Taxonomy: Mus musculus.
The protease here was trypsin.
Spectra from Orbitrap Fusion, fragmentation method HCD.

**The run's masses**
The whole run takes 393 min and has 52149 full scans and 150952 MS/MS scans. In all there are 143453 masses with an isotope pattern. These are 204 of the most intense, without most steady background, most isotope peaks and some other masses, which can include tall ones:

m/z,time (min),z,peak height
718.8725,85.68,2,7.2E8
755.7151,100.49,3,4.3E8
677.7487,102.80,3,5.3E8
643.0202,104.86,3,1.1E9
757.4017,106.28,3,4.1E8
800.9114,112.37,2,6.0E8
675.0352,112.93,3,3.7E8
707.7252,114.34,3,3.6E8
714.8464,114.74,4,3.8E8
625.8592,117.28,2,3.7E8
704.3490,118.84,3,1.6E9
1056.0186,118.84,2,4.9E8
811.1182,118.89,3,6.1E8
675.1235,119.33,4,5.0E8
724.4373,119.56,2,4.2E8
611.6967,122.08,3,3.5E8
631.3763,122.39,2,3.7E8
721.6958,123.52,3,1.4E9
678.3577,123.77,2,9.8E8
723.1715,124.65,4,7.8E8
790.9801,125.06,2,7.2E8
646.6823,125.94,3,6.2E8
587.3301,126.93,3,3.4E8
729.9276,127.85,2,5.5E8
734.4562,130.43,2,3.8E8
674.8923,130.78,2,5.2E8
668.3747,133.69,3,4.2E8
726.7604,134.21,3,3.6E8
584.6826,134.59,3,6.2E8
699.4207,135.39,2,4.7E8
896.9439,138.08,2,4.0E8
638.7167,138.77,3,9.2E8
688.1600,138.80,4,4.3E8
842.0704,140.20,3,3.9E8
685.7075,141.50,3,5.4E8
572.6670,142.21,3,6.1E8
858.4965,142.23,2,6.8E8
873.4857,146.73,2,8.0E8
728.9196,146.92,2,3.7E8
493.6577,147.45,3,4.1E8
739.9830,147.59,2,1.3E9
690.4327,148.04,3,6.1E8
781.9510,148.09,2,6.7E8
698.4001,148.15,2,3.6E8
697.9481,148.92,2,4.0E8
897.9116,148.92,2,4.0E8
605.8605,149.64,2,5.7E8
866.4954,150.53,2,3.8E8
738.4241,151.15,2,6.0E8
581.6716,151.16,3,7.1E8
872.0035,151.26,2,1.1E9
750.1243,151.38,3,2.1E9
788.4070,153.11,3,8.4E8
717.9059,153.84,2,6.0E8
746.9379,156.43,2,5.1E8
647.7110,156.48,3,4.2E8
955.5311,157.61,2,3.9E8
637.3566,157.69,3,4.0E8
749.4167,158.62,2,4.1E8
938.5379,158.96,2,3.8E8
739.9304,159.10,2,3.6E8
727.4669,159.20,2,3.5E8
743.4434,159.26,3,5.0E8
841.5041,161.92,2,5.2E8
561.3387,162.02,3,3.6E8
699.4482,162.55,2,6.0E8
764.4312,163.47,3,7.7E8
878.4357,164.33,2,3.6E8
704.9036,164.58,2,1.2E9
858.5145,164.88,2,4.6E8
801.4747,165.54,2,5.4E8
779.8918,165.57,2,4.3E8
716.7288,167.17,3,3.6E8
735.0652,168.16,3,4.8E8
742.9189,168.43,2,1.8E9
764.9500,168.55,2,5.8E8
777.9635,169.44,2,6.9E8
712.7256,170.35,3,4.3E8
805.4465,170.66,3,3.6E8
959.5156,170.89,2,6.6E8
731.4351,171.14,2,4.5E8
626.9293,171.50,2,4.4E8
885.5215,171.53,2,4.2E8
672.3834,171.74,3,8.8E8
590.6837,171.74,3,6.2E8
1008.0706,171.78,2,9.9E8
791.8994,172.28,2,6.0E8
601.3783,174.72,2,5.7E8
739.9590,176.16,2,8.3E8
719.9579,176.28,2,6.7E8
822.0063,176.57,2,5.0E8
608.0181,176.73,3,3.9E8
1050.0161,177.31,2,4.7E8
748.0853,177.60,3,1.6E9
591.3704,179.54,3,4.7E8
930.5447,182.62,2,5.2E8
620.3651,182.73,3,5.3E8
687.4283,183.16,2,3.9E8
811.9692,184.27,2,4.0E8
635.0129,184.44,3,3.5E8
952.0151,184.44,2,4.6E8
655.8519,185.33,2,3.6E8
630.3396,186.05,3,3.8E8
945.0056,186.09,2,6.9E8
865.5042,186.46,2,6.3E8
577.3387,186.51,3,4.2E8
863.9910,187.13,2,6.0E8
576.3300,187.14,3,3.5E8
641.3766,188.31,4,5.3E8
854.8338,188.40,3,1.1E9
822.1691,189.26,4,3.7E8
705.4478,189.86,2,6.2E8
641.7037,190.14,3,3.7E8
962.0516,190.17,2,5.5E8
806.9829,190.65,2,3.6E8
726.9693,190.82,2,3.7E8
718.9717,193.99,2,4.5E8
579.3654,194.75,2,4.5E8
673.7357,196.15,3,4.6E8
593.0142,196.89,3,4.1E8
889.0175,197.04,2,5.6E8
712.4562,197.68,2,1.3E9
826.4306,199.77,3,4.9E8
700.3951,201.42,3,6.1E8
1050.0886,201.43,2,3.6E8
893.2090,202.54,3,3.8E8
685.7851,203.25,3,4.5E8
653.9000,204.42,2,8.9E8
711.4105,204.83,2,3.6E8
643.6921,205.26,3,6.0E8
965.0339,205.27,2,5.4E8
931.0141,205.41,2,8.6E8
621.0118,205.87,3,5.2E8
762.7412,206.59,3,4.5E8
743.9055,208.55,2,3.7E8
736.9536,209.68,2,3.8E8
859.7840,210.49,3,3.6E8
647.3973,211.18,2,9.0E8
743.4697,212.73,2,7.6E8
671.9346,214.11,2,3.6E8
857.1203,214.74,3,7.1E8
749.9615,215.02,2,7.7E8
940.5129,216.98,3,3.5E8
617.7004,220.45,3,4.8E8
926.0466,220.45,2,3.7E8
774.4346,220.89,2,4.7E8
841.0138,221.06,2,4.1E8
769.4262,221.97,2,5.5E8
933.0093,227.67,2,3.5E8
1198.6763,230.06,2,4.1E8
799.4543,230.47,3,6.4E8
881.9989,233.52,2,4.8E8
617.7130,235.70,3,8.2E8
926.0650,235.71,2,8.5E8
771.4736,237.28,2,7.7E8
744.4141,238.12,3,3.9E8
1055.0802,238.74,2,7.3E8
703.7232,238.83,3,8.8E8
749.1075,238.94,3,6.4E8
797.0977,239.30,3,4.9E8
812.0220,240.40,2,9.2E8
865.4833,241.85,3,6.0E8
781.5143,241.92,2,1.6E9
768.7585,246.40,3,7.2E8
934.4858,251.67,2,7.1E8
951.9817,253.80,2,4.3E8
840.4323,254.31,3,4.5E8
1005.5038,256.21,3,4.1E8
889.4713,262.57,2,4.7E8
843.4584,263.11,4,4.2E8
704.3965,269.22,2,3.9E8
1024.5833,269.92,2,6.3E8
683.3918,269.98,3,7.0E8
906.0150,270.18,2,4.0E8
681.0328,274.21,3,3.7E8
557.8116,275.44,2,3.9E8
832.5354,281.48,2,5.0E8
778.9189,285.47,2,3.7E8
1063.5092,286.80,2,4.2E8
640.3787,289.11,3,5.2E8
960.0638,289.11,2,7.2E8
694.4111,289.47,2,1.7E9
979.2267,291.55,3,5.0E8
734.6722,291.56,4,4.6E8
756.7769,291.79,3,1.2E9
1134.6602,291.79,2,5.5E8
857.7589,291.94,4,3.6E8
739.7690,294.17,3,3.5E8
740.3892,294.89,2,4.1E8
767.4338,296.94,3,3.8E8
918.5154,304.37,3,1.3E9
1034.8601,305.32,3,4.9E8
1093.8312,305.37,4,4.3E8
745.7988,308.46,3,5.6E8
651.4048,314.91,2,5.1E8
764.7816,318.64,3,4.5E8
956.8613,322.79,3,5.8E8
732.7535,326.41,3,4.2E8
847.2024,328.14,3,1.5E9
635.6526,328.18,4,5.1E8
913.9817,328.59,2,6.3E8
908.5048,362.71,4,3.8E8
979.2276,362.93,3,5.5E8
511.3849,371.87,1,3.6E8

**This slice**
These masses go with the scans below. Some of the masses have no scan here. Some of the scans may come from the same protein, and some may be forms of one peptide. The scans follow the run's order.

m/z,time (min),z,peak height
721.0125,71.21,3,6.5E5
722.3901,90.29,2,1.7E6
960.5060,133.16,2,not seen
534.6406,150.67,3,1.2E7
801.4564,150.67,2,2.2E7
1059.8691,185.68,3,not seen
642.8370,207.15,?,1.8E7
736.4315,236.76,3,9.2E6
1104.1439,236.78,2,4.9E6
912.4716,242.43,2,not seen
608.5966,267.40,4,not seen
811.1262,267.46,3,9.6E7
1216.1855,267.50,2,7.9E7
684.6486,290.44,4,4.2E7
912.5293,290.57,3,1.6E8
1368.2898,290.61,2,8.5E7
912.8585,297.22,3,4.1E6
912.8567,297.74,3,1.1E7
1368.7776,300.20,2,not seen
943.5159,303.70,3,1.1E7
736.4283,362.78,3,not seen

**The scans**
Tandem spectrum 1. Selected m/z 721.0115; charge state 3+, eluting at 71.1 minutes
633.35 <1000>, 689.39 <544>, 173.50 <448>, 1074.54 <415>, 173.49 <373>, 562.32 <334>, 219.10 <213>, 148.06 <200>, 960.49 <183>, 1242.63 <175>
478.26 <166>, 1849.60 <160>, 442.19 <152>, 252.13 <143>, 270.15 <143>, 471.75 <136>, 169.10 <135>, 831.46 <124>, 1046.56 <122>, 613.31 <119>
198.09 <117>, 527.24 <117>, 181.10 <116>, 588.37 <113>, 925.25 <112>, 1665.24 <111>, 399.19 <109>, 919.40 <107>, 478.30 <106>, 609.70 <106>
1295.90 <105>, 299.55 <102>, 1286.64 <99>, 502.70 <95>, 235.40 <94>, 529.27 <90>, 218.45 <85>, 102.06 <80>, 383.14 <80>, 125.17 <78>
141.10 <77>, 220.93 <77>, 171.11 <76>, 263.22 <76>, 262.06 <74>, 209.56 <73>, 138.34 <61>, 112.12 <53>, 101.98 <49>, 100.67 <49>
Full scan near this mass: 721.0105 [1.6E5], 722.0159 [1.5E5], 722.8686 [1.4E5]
Assignment: [TMTpro]-AGEAPTENPAPATEQSSAE [0.90]
Annotation:
  148.06 y(1) +E
  219.10 y(2) +A
  919.40 y(9)
  562.32 b(3) +[TMTpro]-AGE
  633.35 b(4) +A
  831.46 b(6) +PT
  960.49 b(7) +E
  1074.54 b(8) +N
  1242.63 b(10) +PA
  252.13 int. APT-H2O
  270.15 int. APT
  399.19 int. EAPT
  442.19 int. PTEN
  527.24 int. PATEQ
  102.06 immonium E

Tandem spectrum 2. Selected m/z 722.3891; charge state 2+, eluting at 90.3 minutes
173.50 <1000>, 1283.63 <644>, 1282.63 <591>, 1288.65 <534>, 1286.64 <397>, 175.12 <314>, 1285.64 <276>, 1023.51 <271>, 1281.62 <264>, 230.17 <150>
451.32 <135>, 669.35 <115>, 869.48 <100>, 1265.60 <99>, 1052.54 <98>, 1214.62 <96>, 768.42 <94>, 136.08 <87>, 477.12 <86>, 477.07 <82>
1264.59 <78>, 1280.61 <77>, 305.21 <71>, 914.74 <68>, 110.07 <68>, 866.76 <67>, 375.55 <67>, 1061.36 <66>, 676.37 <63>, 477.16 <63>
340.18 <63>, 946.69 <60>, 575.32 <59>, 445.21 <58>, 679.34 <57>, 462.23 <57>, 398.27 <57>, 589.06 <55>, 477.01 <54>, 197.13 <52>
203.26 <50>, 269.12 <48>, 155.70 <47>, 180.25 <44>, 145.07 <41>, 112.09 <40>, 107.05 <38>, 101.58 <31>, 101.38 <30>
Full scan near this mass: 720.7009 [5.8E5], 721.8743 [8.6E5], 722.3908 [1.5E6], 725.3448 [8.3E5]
Assignment: [TMTpro]-SYNVTIGTER [0.90]
Annotation:
  175.12 y(1) +R
  462.23 y(4) +GTE
  575.32 y(5) +I
  676.37 y(6) +T
  1052.54 y(9) +YNV
  669.35 b(3) +[TMTpro]-SYN
  768.42 b(4) +V
  869.48 b(5) +T
  445.21 y(4)-NH3
  112.09 immonium R-NH3
  136.08 immonium Y
  305.21 cleaved tag

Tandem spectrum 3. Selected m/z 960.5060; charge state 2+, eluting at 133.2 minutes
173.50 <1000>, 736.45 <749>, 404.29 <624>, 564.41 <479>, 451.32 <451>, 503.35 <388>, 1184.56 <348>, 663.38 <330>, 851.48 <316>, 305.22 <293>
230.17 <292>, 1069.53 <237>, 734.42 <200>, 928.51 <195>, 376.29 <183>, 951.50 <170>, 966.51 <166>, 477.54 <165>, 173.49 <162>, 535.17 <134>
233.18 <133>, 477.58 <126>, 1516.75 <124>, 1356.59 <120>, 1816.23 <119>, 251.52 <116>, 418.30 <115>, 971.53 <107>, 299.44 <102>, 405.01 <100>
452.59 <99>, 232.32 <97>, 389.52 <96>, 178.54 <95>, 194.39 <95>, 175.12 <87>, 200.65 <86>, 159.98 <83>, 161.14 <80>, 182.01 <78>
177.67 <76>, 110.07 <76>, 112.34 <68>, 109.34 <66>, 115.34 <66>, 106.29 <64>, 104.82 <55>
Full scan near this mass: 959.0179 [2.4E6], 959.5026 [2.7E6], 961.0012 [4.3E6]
Assignment: [TMTpro]-VVC[Carbamidomethyl]AGYDN[Deamidated]GDIK[TMTpro] [0.99]
Annotation:
  451.32 y(1) +K[TMTpro]
  564.41 y(2) +I
  736.45 y(4) +GD
  851.48 y(5) +N[Deamidated]
  966.51 y(6) +D
  1516.75 y(11)
  404.29 b(1) +[TMTpro]-V
  503.35 b(2) +V
  663.38 b(3) +C[Carbamidomethyl]
  734.42 b(4) +A
  1069.53 b(7) +GYD
  1184.56 b(8) +N[Deamidated]
  1356.59 b(10) +GD
  376.29 a(1)
  951.50 precursor-H2O++
  305.22 cleaved tag

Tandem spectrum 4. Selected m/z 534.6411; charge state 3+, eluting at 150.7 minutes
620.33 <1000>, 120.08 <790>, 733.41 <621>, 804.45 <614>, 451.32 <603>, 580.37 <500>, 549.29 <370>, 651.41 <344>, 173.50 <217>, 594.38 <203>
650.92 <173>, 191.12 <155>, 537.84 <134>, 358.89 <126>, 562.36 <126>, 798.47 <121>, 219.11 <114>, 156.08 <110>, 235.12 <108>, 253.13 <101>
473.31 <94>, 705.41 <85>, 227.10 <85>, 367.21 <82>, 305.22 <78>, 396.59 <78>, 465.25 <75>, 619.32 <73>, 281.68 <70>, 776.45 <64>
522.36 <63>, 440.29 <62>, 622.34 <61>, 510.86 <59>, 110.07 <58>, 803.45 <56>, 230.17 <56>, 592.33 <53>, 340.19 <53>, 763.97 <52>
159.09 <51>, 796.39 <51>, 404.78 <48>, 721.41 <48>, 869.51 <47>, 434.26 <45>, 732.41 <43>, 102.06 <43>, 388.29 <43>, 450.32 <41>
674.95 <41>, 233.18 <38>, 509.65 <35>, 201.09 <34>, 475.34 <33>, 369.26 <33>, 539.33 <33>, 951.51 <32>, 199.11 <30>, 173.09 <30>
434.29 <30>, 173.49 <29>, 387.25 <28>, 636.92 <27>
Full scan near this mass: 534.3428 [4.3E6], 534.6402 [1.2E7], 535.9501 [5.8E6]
Assignment: [TMTpro]-EDAIAFAEK[TMTpro] [0.99]
Annotation:
  451.32 y(1) +K[TMTpro]
  580.37 y(2) +E
  651.41 y(3) +A
  798.47 y(4) +F
  869.51 y(5) +A
  434.26 b(1) +[TMTpro]-E
  549.29 b(2) +D
  620.33 b(3) +A
  733.41 b(4) +I
  804.45 b(5) +A
  951.51 b(6) +F
  562.36 y(2)-H2O
  281.68 y(2)-H2O++
  592.33 a(3)
  705.41 a(4)
  776.45 a(5)
  173.09 int. AE-CO
  191.12 int. AF-CO
  201.09 int. AE
  219.11 int. AF
  102.06 immonium E
  120.08 immonium F
  305.22 cleaved tag

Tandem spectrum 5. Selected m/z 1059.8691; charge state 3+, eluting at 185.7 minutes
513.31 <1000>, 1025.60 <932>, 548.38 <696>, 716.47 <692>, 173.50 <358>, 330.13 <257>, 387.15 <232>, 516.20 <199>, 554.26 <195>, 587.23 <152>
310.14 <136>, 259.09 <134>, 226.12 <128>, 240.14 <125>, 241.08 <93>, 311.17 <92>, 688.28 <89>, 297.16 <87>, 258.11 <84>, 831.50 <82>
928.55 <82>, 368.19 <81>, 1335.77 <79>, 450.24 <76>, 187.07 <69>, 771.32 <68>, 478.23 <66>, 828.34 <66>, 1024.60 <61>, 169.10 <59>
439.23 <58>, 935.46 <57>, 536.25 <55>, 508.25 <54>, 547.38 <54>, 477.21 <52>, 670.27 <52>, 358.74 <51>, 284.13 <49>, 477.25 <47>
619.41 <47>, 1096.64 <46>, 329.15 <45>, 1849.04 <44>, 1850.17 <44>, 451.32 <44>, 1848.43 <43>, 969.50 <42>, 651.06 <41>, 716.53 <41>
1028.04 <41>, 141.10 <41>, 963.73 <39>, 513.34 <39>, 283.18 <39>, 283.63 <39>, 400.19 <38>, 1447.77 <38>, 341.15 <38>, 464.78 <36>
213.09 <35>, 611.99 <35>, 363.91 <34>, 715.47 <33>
Assignment: [Acetyl]-SEAGEATTGGTTLPQAAADAPAAAPPDPAPK[TMTpro] [0.99]
Annotation:
  451.32 y(1) +K[TMTpro]
  548.38 y(2) +P
  619.41 y(3) +A
  716.47 y(4) +P
  358.74 y(4)++
  831.50 y(5) +D
  928.55 y(6) +P
  464.78 y(6)++
  1025.60 y(7) +P
  513.31 y(7)++
  1096.64 y(8) +A
  1335.77 y(11) +PAA
  259.09 b(2) +[Acetyl]-SE
  330.13 b(3) +A
  387.15 b(4) +G
  516.20 b(5) +E
  587.23 b(6) +A
  688.28 b(7) +T
  241.08 b(2)-H2O
  670.27 b(7)-H2O
  771.32 b(8)-H2O
  828.34 b(9)-H2O
  141.10 int. AP-CO
  169.10 int. AP
  187.07 int. GE
  213.09 int. PD
  226.12 int. PQ
  240.14 int. APA
  258.11 int. EAG
  284.13 int. DAP
  297.16 int. PQA
  310.14 int. PPD
  311.17 int. APAA
  329.15 int. AGEA
  368.19 int. PQAA
  439.23 int. PQAAA
  478.23 int. PPDPA
  554.26 int. PQAAAD

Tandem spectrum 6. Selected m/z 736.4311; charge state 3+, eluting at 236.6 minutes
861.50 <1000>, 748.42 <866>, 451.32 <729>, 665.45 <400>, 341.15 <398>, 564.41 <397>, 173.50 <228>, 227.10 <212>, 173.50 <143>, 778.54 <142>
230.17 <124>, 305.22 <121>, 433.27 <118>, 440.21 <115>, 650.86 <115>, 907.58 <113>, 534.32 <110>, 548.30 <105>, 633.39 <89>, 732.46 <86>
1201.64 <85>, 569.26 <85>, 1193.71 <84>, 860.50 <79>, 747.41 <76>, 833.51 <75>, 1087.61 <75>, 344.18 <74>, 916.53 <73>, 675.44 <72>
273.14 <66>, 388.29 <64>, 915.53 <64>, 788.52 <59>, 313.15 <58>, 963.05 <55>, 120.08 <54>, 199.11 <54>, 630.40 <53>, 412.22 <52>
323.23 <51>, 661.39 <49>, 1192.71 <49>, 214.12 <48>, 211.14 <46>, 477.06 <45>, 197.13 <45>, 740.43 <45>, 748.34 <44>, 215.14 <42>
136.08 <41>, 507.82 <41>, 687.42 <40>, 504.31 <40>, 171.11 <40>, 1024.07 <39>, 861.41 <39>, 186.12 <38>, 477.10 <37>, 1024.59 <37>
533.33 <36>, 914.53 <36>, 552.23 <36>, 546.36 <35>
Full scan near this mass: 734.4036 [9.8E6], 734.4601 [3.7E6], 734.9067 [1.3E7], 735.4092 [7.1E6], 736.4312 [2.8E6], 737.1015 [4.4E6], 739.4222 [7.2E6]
Assignment: [TMTpro]-QTVDIPENVEITLK[TMTpro] [0.99]
Annotation:
  451.32 y(1) +K[TMTpro]
  564.41 y(2) +L
  665.45 y(3) +T
  778.54 y(4) +I
  907.58 y(5) +E
  433.27 b(1) +[TMTpro]-Q
  534.32 b(2) +T
  633.39 b(3) +V
  748.42 b(4) +D
  861.50 b(5) +I
  1087.61 b(7) +PE
  1201.64 b(8) +N
  833.51 a(5)
  186.12 int. NV-CO
  197.13 int. IT-H2O
  199.11 int. PE-CO
  211.14 int. IP
  214.12 int. NV
  215.14 int. IT
  227.10 int. PE
  341.15 int. PEN
  344.18 int. EIT
  440.21 int. PENV
  569.26 int. PENVE
  305.22 cleaved tag

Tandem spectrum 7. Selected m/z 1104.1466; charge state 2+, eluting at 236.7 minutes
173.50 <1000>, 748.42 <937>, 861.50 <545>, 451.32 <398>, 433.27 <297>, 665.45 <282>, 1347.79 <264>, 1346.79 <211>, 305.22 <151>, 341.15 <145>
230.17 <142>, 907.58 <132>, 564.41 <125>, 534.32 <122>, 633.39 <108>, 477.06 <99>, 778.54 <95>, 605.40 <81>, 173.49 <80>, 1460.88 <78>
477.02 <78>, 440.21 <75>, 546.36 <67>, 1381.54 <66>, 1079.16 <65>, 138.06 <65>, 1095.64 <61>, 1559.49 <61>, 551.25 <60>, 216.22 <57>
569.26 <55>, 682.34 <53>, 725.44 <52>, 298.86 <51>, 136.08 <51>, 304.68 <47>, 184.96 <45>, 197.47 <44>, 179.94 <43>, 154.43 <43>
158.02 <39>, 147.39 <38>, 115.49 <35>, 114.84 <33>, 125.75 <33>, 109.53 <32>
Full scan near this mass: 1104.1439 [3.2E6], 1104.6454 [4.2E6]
The same neutral mass as scan 6, in a different charge state and at about the same time. The peaks in common include that scan's b(3), b(4), b(5), y(1), y(2), y(3), y(4) and y(5).
Assignment: [TMTpro]-QTVDIPENVEITLK[TMTpro] [0.99]
Annotation:
  451.32 y(1) +K[TMTpro]
  564.41 y(2) +L
  665.45 y(3) +T
  778.54 y(4) +I
  907.58 y(5) +E
  1346.79 y(9)
  433.27 b(1) +[TMTpro]-Q
  534.32 b(2) +T
  633.39 b(3) +V
  748.42 b(4) +D
  861.50 b(5) +I
  605.40 a(3)
  1095.64 precursor-NH3++
  341.15 int. PEN
  440.21 int. PENV
  569.26 int. PENVE
  682.34 int. PENVEI
  305.22 cleaved tag
  1347.79 y(9) iso1

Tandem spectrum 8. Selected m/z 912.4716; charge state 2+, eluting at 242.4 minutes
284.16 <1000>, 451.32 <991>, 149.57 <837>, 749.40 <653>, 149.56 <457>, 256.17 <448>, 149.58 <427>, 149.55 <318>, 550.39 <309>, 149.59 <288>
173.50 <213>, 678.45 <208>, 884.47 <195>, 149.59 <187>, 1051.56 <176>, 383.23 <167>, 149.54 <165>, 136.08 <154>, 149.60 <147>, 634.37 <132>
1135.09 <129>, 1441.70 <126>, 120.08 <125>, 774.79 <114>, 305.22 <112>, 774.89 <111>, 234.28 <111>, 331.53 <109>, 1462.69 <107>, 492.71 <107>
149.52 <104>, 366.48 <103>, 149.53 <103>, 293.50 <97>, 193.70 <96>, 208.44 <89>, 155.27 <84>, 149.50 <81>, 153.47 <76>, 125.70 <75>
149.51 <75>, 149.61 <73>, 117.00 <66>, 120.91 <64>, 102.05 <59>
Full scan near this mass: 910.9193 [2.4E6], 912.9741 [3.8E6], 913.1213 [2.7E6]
Assignment: [Acetyl]-AGLVDFQDEEQVK[TMTpro] [0.99]
Annotation:
  451.32 y(1) +K[TMTpro]
  550.39 y(2) +V
  678.45 y(3) +Q
  1051.56 y(6) +DEE
  284.16 b(3) +[Acetyl]-AGL
  383.23 b(4) +V
  256.17 a(3)
  102.05 immonium E
  120.08 immonium F
  305.22 cleaved tag

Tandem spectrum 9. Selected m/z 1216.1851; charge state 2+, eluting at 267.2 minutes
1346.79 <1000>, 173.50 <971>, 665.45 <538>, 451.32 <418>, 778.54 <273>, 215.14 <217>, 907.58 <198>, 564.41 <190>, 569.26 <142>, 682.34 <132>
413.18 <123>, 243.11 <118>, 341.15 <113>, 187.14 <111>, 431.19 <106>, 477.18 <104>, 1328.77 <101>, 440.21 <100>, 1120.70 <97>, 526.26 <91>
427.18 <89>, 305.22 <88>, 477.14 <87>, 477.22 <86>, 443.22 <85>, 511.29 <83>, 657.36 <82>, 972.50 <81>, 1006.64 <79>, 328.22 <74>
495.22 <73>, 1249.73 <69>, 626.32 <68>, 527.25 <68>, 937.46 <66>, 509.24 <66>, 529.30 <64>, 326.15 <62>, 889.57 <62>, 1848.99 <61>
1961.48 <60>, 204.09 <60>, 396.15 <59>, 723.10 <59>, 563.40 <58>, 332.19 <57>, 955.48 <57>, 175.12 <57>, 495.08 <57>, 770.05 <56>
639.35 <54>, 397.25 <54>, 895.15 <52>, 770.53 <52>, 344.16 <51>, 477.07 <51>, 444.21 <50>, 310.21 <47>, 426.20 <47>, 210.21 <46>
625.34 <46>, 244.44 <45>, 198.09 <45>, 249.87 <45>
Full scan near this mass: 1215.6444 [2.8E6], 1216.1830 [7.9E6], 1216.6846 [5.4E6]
Compared with scan 7, this peptide measures about 224.08 Da heavier. The peaks in common include that scan's y(1), y(2), y(3), y(4), y(5) and y(9). Moved by the same mass: scan 7's b(1) to 657.36 (b(6) here), b(4) to 972.50 (b(9) here).
Assignment: TILSNQTVDIPENVEITLK[TMTpro] [0.99]
Annotation:
  451.32 y(1) +K[TMTpro]
  564.41 y(2) +L
  665.45 y(3) +T
  778.54 y(4) +I
  907.58 y(5) +E
  1006.64 y(6) +V
  1120.70 y(7) +N
  1249.73 y(8) +E
  1346.79 y(9) +P
  215.14 b(2) +TI
  328.22 b(3) +L
  529.30 b(5) +SN
  657.36 b(6) +Q
  972.50 b(9) +TVD
  889.57 y(5)-H2O
  1328.77 y(9)-H2O
  310.21 b(3)-H2O
  397.25 b(4)-H2O
  511.29 b(5)-H2O
  639.35 b(6)-H2O
  955.48 b(9)-NH3
  187.14 a(2)
  243.11 int. NQ
  326.15 int. NQT-H2O
  341.15 int. PEN
  344.16 int. NQT
  431.19 int. SNQT
  440.21 int. PENV
  443.22 int. LSNQ
  444.21 int. QTVD
  569.26 int. PENVE
  682.34 int. PENVEI
  305.22 cleaved tag

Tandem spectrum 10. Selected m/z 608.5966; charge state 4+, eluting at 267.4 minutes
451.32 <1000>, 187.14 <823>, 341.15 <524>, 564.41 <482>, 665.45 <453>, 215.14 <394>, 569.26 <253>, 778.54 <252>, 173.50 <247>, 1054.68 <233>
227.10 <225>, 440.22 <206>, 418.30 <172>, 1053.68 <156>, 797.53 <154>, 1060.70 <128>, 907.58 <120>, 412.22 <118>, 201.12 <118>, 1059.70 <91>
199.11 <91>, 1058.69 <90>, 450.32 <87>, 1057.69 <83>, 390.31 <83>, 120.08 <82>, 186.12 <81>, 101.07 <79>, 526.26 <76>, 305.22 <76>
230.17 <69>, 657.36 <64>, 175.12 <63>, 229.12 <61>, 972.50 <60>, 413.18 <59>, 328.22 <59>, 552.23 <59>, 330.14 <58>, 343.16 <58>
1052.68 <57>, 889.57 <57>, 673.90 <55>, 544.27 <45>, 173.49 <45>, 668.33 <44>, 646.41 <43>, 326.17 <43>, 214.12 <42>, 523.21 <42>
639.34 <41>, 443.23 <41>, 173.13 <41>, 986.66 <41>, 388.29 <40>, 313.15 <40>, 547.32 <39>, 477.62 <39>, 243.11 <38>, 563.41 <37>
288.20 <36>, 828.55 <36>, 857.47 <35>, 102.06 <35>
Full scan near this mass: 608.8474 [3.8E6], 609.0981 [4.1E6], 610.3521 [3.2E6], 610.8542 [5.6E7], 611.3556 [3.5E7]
The same neutral mass as scan 9, at another charge and at about the same time. Recurring here: that scan's b(3), b(6), b(9), y(1), y(2), y(3), y(4) and y(5).
Assignment: TILSNQTVDIPENVEITLK[TMTpro] [0.99]
Annotation:
  451.32 y(1) +K[TMTpro]
  564.41 y(2) +L
  665.45 y(3) +T
  778.54 y(4) +I
  907.58 y(5) +E
  673.90 y(9)++
  215.14 b(2) +TI
  328.22 b(3) +L
  657.36 b(6) +SNQ
  857.47 b(8) +TV
  972.50 b(9) +D
  889.57 y(5)-H2O
  639.34 b(6)-H2O
  187.14 a(2)
  173.13 int. LS-CO
  186.12 int. NV-CO
  199.11 int. PE-CO
  201.12 int. LS
  214.12 int. NV
  227.10 int. PE
  229.12 int. DI
  243.11 int. NQ
  326.17 int. DIP
  330.14 int. SNQ
  341.15 int. PEN
  343.16 int. ENV
  440.22 int. PENV
  443.23 int. LSNQ
  569.26 int. PENVE
  101.07 immonium Q
  102.06 immonium E
  305.22 cleaved tag

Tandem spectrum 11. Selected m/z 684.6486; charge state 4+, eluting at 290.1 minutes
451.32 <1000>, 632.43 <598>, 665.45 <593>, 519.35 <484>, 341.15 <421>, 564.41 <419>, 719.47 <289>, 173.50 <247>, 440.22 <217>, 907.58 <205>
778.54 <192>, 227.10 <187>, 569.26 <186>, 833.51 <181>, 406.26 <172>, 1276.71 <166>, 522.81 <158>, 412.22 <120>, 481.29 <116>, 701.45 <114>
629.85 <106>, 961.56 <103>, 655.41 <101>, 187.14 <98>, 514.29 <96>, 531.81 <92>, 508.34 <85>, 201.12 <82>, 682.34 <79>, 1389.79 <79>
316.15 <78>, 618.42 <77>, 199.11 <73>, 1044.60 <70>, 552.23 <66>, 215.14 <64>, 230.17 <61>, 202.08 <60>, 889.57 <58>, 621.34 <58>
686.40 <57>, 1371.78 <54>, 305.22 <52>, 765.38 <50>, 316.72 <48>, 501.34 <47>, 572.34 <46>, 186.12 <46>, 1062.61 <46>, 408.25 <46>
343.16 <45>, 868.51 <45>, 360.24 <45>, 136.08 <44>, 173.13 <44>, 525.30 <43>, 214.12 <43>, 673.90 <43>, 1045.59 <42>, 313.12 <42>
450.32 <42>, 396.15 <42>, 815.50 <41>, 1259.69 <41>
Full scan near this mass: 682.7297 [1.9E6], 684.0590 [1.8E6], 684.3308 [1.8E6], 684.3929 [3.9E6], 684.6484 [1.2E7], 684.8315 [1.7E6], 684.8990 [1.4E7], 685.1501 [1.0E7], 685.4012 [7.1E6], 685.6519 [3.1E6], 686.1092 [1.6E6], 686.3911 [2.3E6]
Compared with scan 10, the neutral mass is about 304.21 Da heavier. Recurring here: that scan's y(1), y(2), y(3), y(4), y(5) and y(9)++. Moved by the same mass: scan 10's b(2) to 519.35, b(3) to 632.43, b(6) to 961.56, b(9) to 1276.71.
Assignment: [TMTpro]-TILSNQTVDIPENVEITLK[TMTpro] [0.99]
Annotation:
  451.32 y(1) +K[TMTpro]
  564.41 y(2) +L
  665.45 y(3) +T
  778.54 y(4) +I
  907.58 y(5) +E
  673.90 y(9)++
  406.26 b(1) +[TMTpro]-T
  519.35 b(2) +I
  632.43 b(3) +L
  719.47 b(4) +S
  833.51 b(5) +N
  961.56 b(6) +Q
  1062.61 b(7) +T
  1276.71 b(9) +VD
  1389.79 b(10) +I
  889.57 y(5)-H2O
  501.34 b(2)-H2O
  701.45 b(4)-H2O
  815.50 b(5)-H2O
  1044.60 b(7)-H2O
  1045.59 b(7)-NH3
  1259.69 b(9)-NH3
  1371.78 b(10)-H2O
  173.13 int. LS-CO
  186.12 int. NV-CO
  187.14 int. IT-CO
  199.11 int. PE-CO
  201.12 int. LS
  202.08 int. SN
  214.12 int. NV
  215.14 int. IT
  227.10 int. PE
  316.15 int. TVD
  341.15 int. PEN
  343.16 int. ENV
  440.22 int. PENV
  569.26 int. PENVE
  682.34 int. PENVEI
  305.22 cleaved tag

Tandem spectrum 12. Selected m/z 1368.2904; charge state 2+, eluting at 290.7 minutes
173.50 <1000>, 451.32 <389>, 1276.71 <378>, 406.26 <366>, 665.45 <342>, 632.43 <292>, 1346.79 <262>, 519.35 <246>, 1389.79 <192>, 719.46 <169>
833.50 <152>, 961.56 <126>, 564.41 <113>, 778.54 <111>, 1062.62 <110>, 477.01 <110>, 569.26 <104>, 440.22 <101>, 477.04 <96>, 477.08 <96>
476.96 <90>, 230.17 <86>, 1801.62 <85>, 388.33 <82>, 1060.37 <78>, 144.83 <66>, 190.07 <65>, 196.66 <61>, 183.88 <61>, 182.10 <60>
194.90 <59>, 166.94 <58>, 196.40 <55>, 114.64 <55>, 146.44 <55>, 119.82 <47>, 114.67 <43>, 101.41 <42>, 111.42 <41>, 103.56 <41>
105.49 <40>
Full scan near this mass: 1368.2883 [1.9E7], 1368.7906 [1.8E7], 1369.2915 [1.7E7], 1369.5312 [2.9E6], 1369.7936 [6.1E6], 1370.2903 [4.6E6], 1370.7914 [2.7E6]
Same neutral mass as scan 11, in a different charge state. Recurring here: that scan's b(6), b(7), b(9), b(10), y(1), y(2), y(3) and y(4).
Assignment: [TMTpro]-TILSNQTVDIPENVEITLK[TMTpro] [0.99]
Annotation:
  451.32 y(1) +K[TMTpro]
  564.41 y(2) +L
  665.45 y(3) +T
  778.54 y(4) +I
  1346.79 y(9)
  406.26 b(1) +[TMTpro]-T
  519.35 b(2) +I
  632.43 b(3) +L
  719.46 b(4) +S
  833.50 b(5) +N
  961.56 b(6) +Q
  1062.62 b(7) +T
  1276.71 b(9) +VD
  1389.79 b(10) +I
  440.22 int. PENV
  569.26 int. PENVE

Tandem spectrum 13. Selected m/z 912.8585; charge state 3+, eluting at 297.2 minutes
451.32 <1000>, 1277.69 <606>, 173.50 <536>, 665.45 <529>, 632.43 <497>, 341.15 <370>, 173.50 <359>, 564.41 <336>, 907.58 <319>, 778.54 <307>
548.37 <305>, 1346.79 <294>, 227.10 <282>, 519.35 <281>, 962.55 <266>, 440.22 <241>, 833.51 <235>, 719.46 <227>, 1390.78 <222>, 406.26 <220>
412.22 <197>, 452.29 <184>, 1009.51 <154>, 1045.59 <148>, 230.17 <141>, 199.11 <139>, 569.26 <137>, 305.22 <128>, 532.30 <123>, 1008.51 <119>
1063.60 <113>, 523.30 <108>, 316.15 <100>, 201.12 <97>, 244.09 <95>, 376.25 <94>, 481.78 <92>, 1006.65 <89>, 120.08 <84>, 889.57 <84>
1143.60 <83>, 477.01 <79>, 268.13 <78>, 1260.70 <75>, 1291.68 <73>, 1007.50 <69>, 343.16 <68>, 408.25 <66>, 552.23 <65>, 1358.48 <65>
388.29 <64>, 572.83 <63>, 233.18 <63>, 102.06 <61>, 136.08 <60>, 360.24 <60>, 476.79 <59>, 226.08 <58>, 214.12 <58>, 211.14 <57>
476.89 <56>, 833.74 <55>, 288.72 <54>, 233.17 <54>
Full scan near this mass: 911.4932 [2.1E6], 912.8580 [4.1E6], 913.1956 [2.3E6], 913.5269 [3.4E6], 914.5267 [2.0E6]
Against scan 12, the neutral mass is about 0.99 Da heavier. The peaks in common include scan 12's b(3), b(4), b(5), y(1), y(2), y(3), y(4) and y(9). Shifted by that mass: that scan's b(6) to 962.55, b(7) to 1063.60, b(9) to 1277.69, b(10) to 1390.78.
Assignment: [TMTpro]-TILSNQ[Deamidated]TVDIPENVEITLK[TMTpro] [0.95]
Annotation:
  451.32 y(1) +K[TMTpro]
  564.41 y(2) +L
  665.45 y(3) +T
  778.54 y(4) +I
  907.58 y(5) +E
  1006.65 y(6) +V
  1346.79 y(9) +PEN
  406.26 b(1) +[TMTpro]-T
  519.35 b(2) +I
  632.43 b(3) +L
  719.46 b(4) +S
  833.51 b(5) +N
  962.55 b(6) +Q[Deamidated]
  1063.60 b(7) +T
  1277.69 b(9) +VD
  1390.78 b(10) +I
  889.57 y(5)-H2O
  1045.59 b(7)-H2O
  199.11 int. PE-CO
  201.12 int. LS
  211.14 int. IP
  214.12 int. NV
  227.10 int. PE
  244.09 int. NQ[Deamidated]
  316.15 int. TVD
  341.15 int. PEN
  343.16 int. ENV
  440.22 int. PENV
  569.26 int. PENVE
  102.06 immonium E
  305.22 cleaved tag

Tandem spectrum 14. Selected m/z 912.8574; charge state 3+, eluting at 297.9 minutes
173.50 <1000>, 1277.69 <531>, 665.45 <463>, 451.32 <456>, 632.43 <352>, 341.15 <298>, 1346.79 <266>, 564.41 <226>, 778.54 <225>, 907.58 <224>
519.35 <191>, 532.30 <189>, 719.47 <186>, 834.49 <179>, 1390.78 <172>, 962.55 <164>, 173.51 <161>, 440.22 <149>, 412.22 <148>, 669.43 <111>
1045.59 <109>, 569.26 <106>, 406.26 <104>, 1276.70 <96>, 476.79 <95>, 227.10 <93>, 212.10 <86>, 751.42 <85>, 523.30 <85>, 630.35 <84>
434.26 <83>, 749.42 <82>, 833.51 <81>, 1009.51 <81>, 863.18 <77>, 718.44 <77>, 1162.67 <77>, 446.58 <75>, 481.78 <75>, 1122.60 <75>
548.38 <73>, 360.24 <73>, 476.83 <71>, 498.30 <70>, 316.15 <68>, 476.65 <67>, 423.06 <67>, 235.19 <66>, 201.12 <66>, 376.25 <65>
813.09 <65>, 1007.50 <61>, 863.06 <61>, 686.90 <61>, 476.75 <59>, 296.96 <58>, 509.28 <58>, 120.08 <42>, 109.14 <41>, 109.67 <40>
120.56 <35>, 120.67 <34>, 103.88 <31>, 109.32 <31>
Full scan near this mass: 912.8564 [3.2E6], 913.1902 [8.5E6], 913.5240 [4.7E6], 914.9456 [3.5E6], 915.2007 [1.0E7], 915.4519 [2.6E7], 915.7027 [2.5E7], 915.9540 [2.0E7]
The same precursor as scan 13. A modification may sit on another residue here, which would move the fragments between the two sites. The peaks in common include scan 13's b(9), b(10), y(1), y(2), y(3), y(4), y(5) and y(9).
Assignment: [TMTpro]-TILSN[Deamidated]QTVDIPENVEITLK[TMTpro] [0.85]; else [TMTpro]-TILSNQ[Deamidated]TVDIPENVEITLK[TMTpro] [0.15]
Annotation (first sequence):
  451.32 y(1) +K[TMTpro]
  564.41 y(2) +L
  665.45 y(3) +T
  778.54 y(4) +I
  907.58 y(5) +E
  1346.79 y(9)
  406.26 b(1) +[TMTpro]-T
  519.35 b(2) +I
  632.43 b(3) +L
  719.47 b(4) +S
  834.49 b(5) +N[Deamidated]
  962.55 b(6) +Q
  1162.67 b(8) +TV
  1277.69 b(9) +D
  1390.78 b(10) +I
  1045.59 b(7)-H2O
  201.12 int. LS
  227.10 int. PE
  316.15 int. LSN[Deamidated]
  341.15 int. PEN
  440.22 int. PENV
  569.26 int. PENVE

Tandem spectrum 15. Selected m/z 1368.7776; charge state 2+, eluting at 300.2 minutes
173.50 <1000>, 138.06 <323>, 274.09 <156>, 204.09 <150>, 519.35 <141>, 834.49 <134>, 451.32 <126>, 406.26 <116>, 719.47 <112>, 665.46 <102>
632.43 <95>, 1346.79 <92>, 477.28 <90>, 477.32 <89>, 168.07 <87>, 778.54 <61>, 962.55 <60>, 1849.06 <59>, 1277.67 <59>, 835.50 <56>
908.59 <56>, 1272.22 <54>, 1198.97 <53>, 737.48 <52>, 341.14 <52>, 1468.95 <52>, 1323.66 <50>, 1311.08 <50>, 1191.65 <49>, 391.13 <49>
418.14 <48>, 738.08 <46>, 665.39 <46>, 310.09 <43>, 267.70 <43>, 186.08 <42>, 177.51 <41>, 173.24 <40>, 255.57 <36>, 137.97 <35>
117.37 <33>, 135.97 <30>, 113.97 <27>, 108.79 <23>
The same neutral mass as scan 14, in a different charge state, but 2 min later. Shared peaks include that scan's b(3), b(4), b(5), b(6), y(1), y(3), y(4) and y(9).
Assignment: [TMTpro]-TILSN[Deamidated]QTVDIPENVEITLK[TMTpro] [0.98]
Annotation:
  451.32 y(1) +K[TMTpro]
  665.46 y(3) +TL
  778.54 y(4) +I
  1346.79 y(9)
  406.26 b(1) +[TMTpro]-T
  519.35 b(2) +I
  632.43 b(3) +L
  719.47 b(4) +S
  834.49 b(5) +N[Deamidated]
  962.55 b(6) +Q
  665.39 y(9)-NH3++
  341.14 int. PEN

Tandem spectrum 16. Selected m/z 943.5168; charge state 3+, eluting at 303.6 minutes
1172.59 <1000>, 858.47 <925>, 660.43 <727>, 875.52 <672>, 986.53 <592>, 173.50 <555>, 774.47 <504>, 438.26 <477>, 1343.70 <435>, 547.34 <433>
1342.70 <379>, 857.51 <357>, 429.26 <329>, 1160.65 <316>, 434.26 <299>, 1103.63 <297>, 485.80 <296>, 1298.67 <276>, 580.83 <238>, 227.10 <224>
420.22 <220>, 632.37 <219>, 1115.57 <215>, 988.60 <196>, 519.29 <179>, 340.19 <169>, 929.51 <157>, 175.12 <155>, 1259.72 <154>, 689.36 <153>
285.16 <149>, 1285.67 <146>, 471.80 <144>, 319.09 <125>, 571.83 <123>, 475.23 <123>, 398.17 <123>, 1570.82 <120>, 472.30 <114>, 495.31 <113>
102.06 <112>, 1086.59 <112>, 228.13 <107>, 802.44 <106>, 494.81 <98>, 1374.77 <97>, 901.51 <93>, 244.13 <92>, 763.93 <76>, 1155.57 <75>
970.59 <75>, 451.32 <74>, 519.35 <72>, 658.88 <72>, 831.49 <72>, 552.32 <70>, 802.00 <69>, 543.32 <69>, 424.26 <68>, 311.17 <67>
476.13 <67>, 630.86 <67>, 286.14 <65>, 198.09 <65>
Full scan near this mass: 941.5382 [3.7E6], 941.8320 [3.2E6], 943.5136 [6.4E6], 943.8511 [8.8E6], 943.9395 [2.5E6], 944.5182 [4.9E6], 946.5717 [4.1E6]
Assignment: [TMTpro]-EIINTIDGVGGLGIGEGAPEIVTGSR [0.99]
Annotation:
  175.12 y(1) +R
  420.22 y(4) +TGS
  519.29 y(5) +V
  632.37 y(6) +I
  858.47 y(8) +PE
  929.51 y(9) +A
  986.53 y(10) +G
  1115.57 y(11) +E
  1172.59 y(12) +G
  1285.67 y(13) +I
  1342.70 y(14) +G
  434.26 b(1) +[TMTpro]-E
  547.34 b(2) +I
  660.43 b(3) +I
  774.47 b(4) +N
  875.52 b(5) +T
  988.60 b(6) +I
  1103.63 b(7) +D
  1160.65 b(8) +G
  1259.72 b(9) +V
  1155.57 y(12)-NH3
  857.51 b(5)-H2O
  970.59 b(6)-H2O
  519.35 a(2)
  227.10 int. PE
  228.13 int. IN
  285.16 int. GGLG
  286.14 int. IDG
  340.19 int. PEI
  102.06 immonium E
  1343.70 y(14) iso1

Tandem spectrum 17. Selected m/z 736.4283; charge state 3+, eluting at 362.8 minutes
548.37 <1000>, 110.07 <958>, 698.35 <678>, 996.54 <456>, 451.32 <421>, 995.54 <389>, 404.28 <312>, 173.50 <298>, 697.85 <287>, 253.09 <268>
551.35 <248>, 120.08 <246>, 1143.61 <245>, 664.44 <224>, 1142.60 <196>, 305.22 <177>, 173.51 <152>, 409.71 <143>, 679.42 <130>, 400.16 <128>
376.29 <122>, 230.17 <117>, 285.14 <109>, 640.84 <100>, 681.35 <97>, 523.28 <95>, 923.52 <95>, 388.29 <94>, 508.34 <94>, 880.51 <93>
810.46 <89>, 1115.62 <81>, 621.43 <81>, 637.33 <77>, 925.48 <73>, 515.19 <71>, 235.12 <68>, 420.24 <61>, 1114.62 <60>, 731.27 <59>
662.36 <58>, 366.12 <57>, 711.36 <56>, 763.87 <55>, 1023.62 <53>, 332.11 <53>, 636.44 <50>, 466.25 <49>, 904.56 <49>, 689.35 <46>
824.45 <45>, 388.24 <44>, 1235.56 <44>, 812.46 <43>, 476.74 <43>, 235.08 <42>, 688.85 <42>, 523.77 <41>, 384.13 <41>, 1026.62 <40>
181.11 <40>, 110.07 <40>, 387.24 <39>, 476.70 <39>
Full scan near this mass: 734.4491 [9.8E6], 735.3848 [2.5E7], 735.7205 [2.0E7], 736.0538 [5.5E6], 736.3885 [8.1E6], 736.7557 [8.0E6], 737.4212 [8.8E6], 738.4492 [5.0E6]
Assignment: [TMTpro]-DFNHINVELSLLGK[TMTpro] [0.99]
Annotation:
  451.32 y(1) +K[TMTpro]
  508.34 y(2) +G
  621.43 y(3) +L
  420.24 b(1) +[TMTpro]-D
  681.35 b(3) +FN
  409.71 b(4)++ +H
  466.25 b(5)++ +I
  523.28 b(6)++ +N
  637.33 b(8)++ +VE
  110.07 immonium H
  120.08 immonium F
  305.22 cleaved tag
Probable second peptide in the scan: [TMTpro]-VFITDDFHDMMPK[TMTpro] (3+), giving y(2) 548.37, b(2) 551.35, b(3) 664.44, y(3) 679.42, y(4) 810.46, b(5) 880.51, y(5) 925.48, b(6) 995.54, b(7) 1142.60

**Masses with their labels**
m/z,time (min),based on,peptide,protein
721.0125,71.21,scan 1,[TMTpro]-AGEAPTENPAPATEQSSAE,Ybx3
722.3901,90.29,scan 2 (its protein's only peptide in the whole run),[TMTpro]-SYNVTIGTER,Pot1 (rests on one peptide)
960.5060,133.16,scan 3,[TMTpro]-VVC[Carbamidomethyl]AGYDN[Deamidated]GDIK[TMTpro],Dnaaf10
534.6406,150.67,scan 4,[TMTpro]-EDAIAFAEK[TMTpro],Ndufs4
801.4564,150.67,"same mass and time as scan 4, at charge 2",[TMTpro]-EDAIAFAEK[TMTpro],Ndufs4
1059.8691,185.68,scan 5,[Acetyl]-SEAGEATTGGTTLPQAAADAPAAAPPDPAPK[TMTpro],Ybx3
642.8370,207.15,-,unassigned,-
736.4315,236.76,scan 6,[TMTpro]-QTVDIPENVEITLK[TMTpro],Rpl9
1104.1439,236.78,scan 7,[TMTpro]-QTVDIPENVEITLK[TMTpro],Rpl9
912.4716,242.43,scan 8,[Acetyl]-AGLVDFQDEEQVK[TMTpro],Coa7
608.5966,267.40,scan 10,TILSNQTVDIPENVEITLK[TMTpro],Rpl9
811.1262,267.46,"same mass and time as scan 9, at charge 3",TILSNQTVDIPENVEITLK[TMTpro],Rpl9
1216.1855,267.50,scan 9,TILSNQTVDIPENVEITLK[TMTpro],Rpl9
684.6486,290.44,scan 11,[TMTpro]-TILSNQTVDIPENVEITLK[TMTpro],Rpl9
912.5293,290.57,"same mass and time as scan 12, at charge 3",[TMTpro]-TILSNQTVDIPENVEITLK[TMTpro],Rpl9
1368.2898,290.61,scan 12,[TMTpro]-TILSNQTVDIPENVEITLK[TMTpro],Rpl9
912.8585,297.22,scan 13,[TMTpro]-TILSNQ[Deamidated]TVDIPENVEITLK[TMTpro],Rpl9
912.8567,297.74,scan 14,[TMTpro]-TILSN[Deamidated]QTVDIPENVEITLK[TMTpro] (site uncertain),Rpl9
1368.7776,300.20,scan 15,[TMTpro]-TILSN[Deamidated]QTVDIPENVEITLK[TMTpro],Rpl9
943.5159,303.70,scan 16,[TMTpro]-EIINTIDGVGGLGIGEGAPEIVTGSR,Dnaaf10
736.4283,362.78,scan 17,[TMTpro]-DFNHINVELSLLGK[TMTpro],Rpl9

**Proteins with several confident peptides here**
- Scans 1 and 5: 2 peptides of Y-box-binding protein 3 (Ybx3, Q9JKB3). These scans cover residues 2-32 and 343-361 of its 361 residues.
- Scans 3 and 16: 2 peptides of Dynein axonemal assembly factor 10 (Dnaaf10, Q8BGF3). These scans cover residues 112-137 and 182-193 of its 357 residues.
- Scans 6, 7, 9, 10, 11, 12, 13, 14, 15 and 17: 3 peptides of Large ribosomal subunit protein uL6 (Rpl9, P51410). These scans cover residues 3-21 and 37-50 of its 192 residues.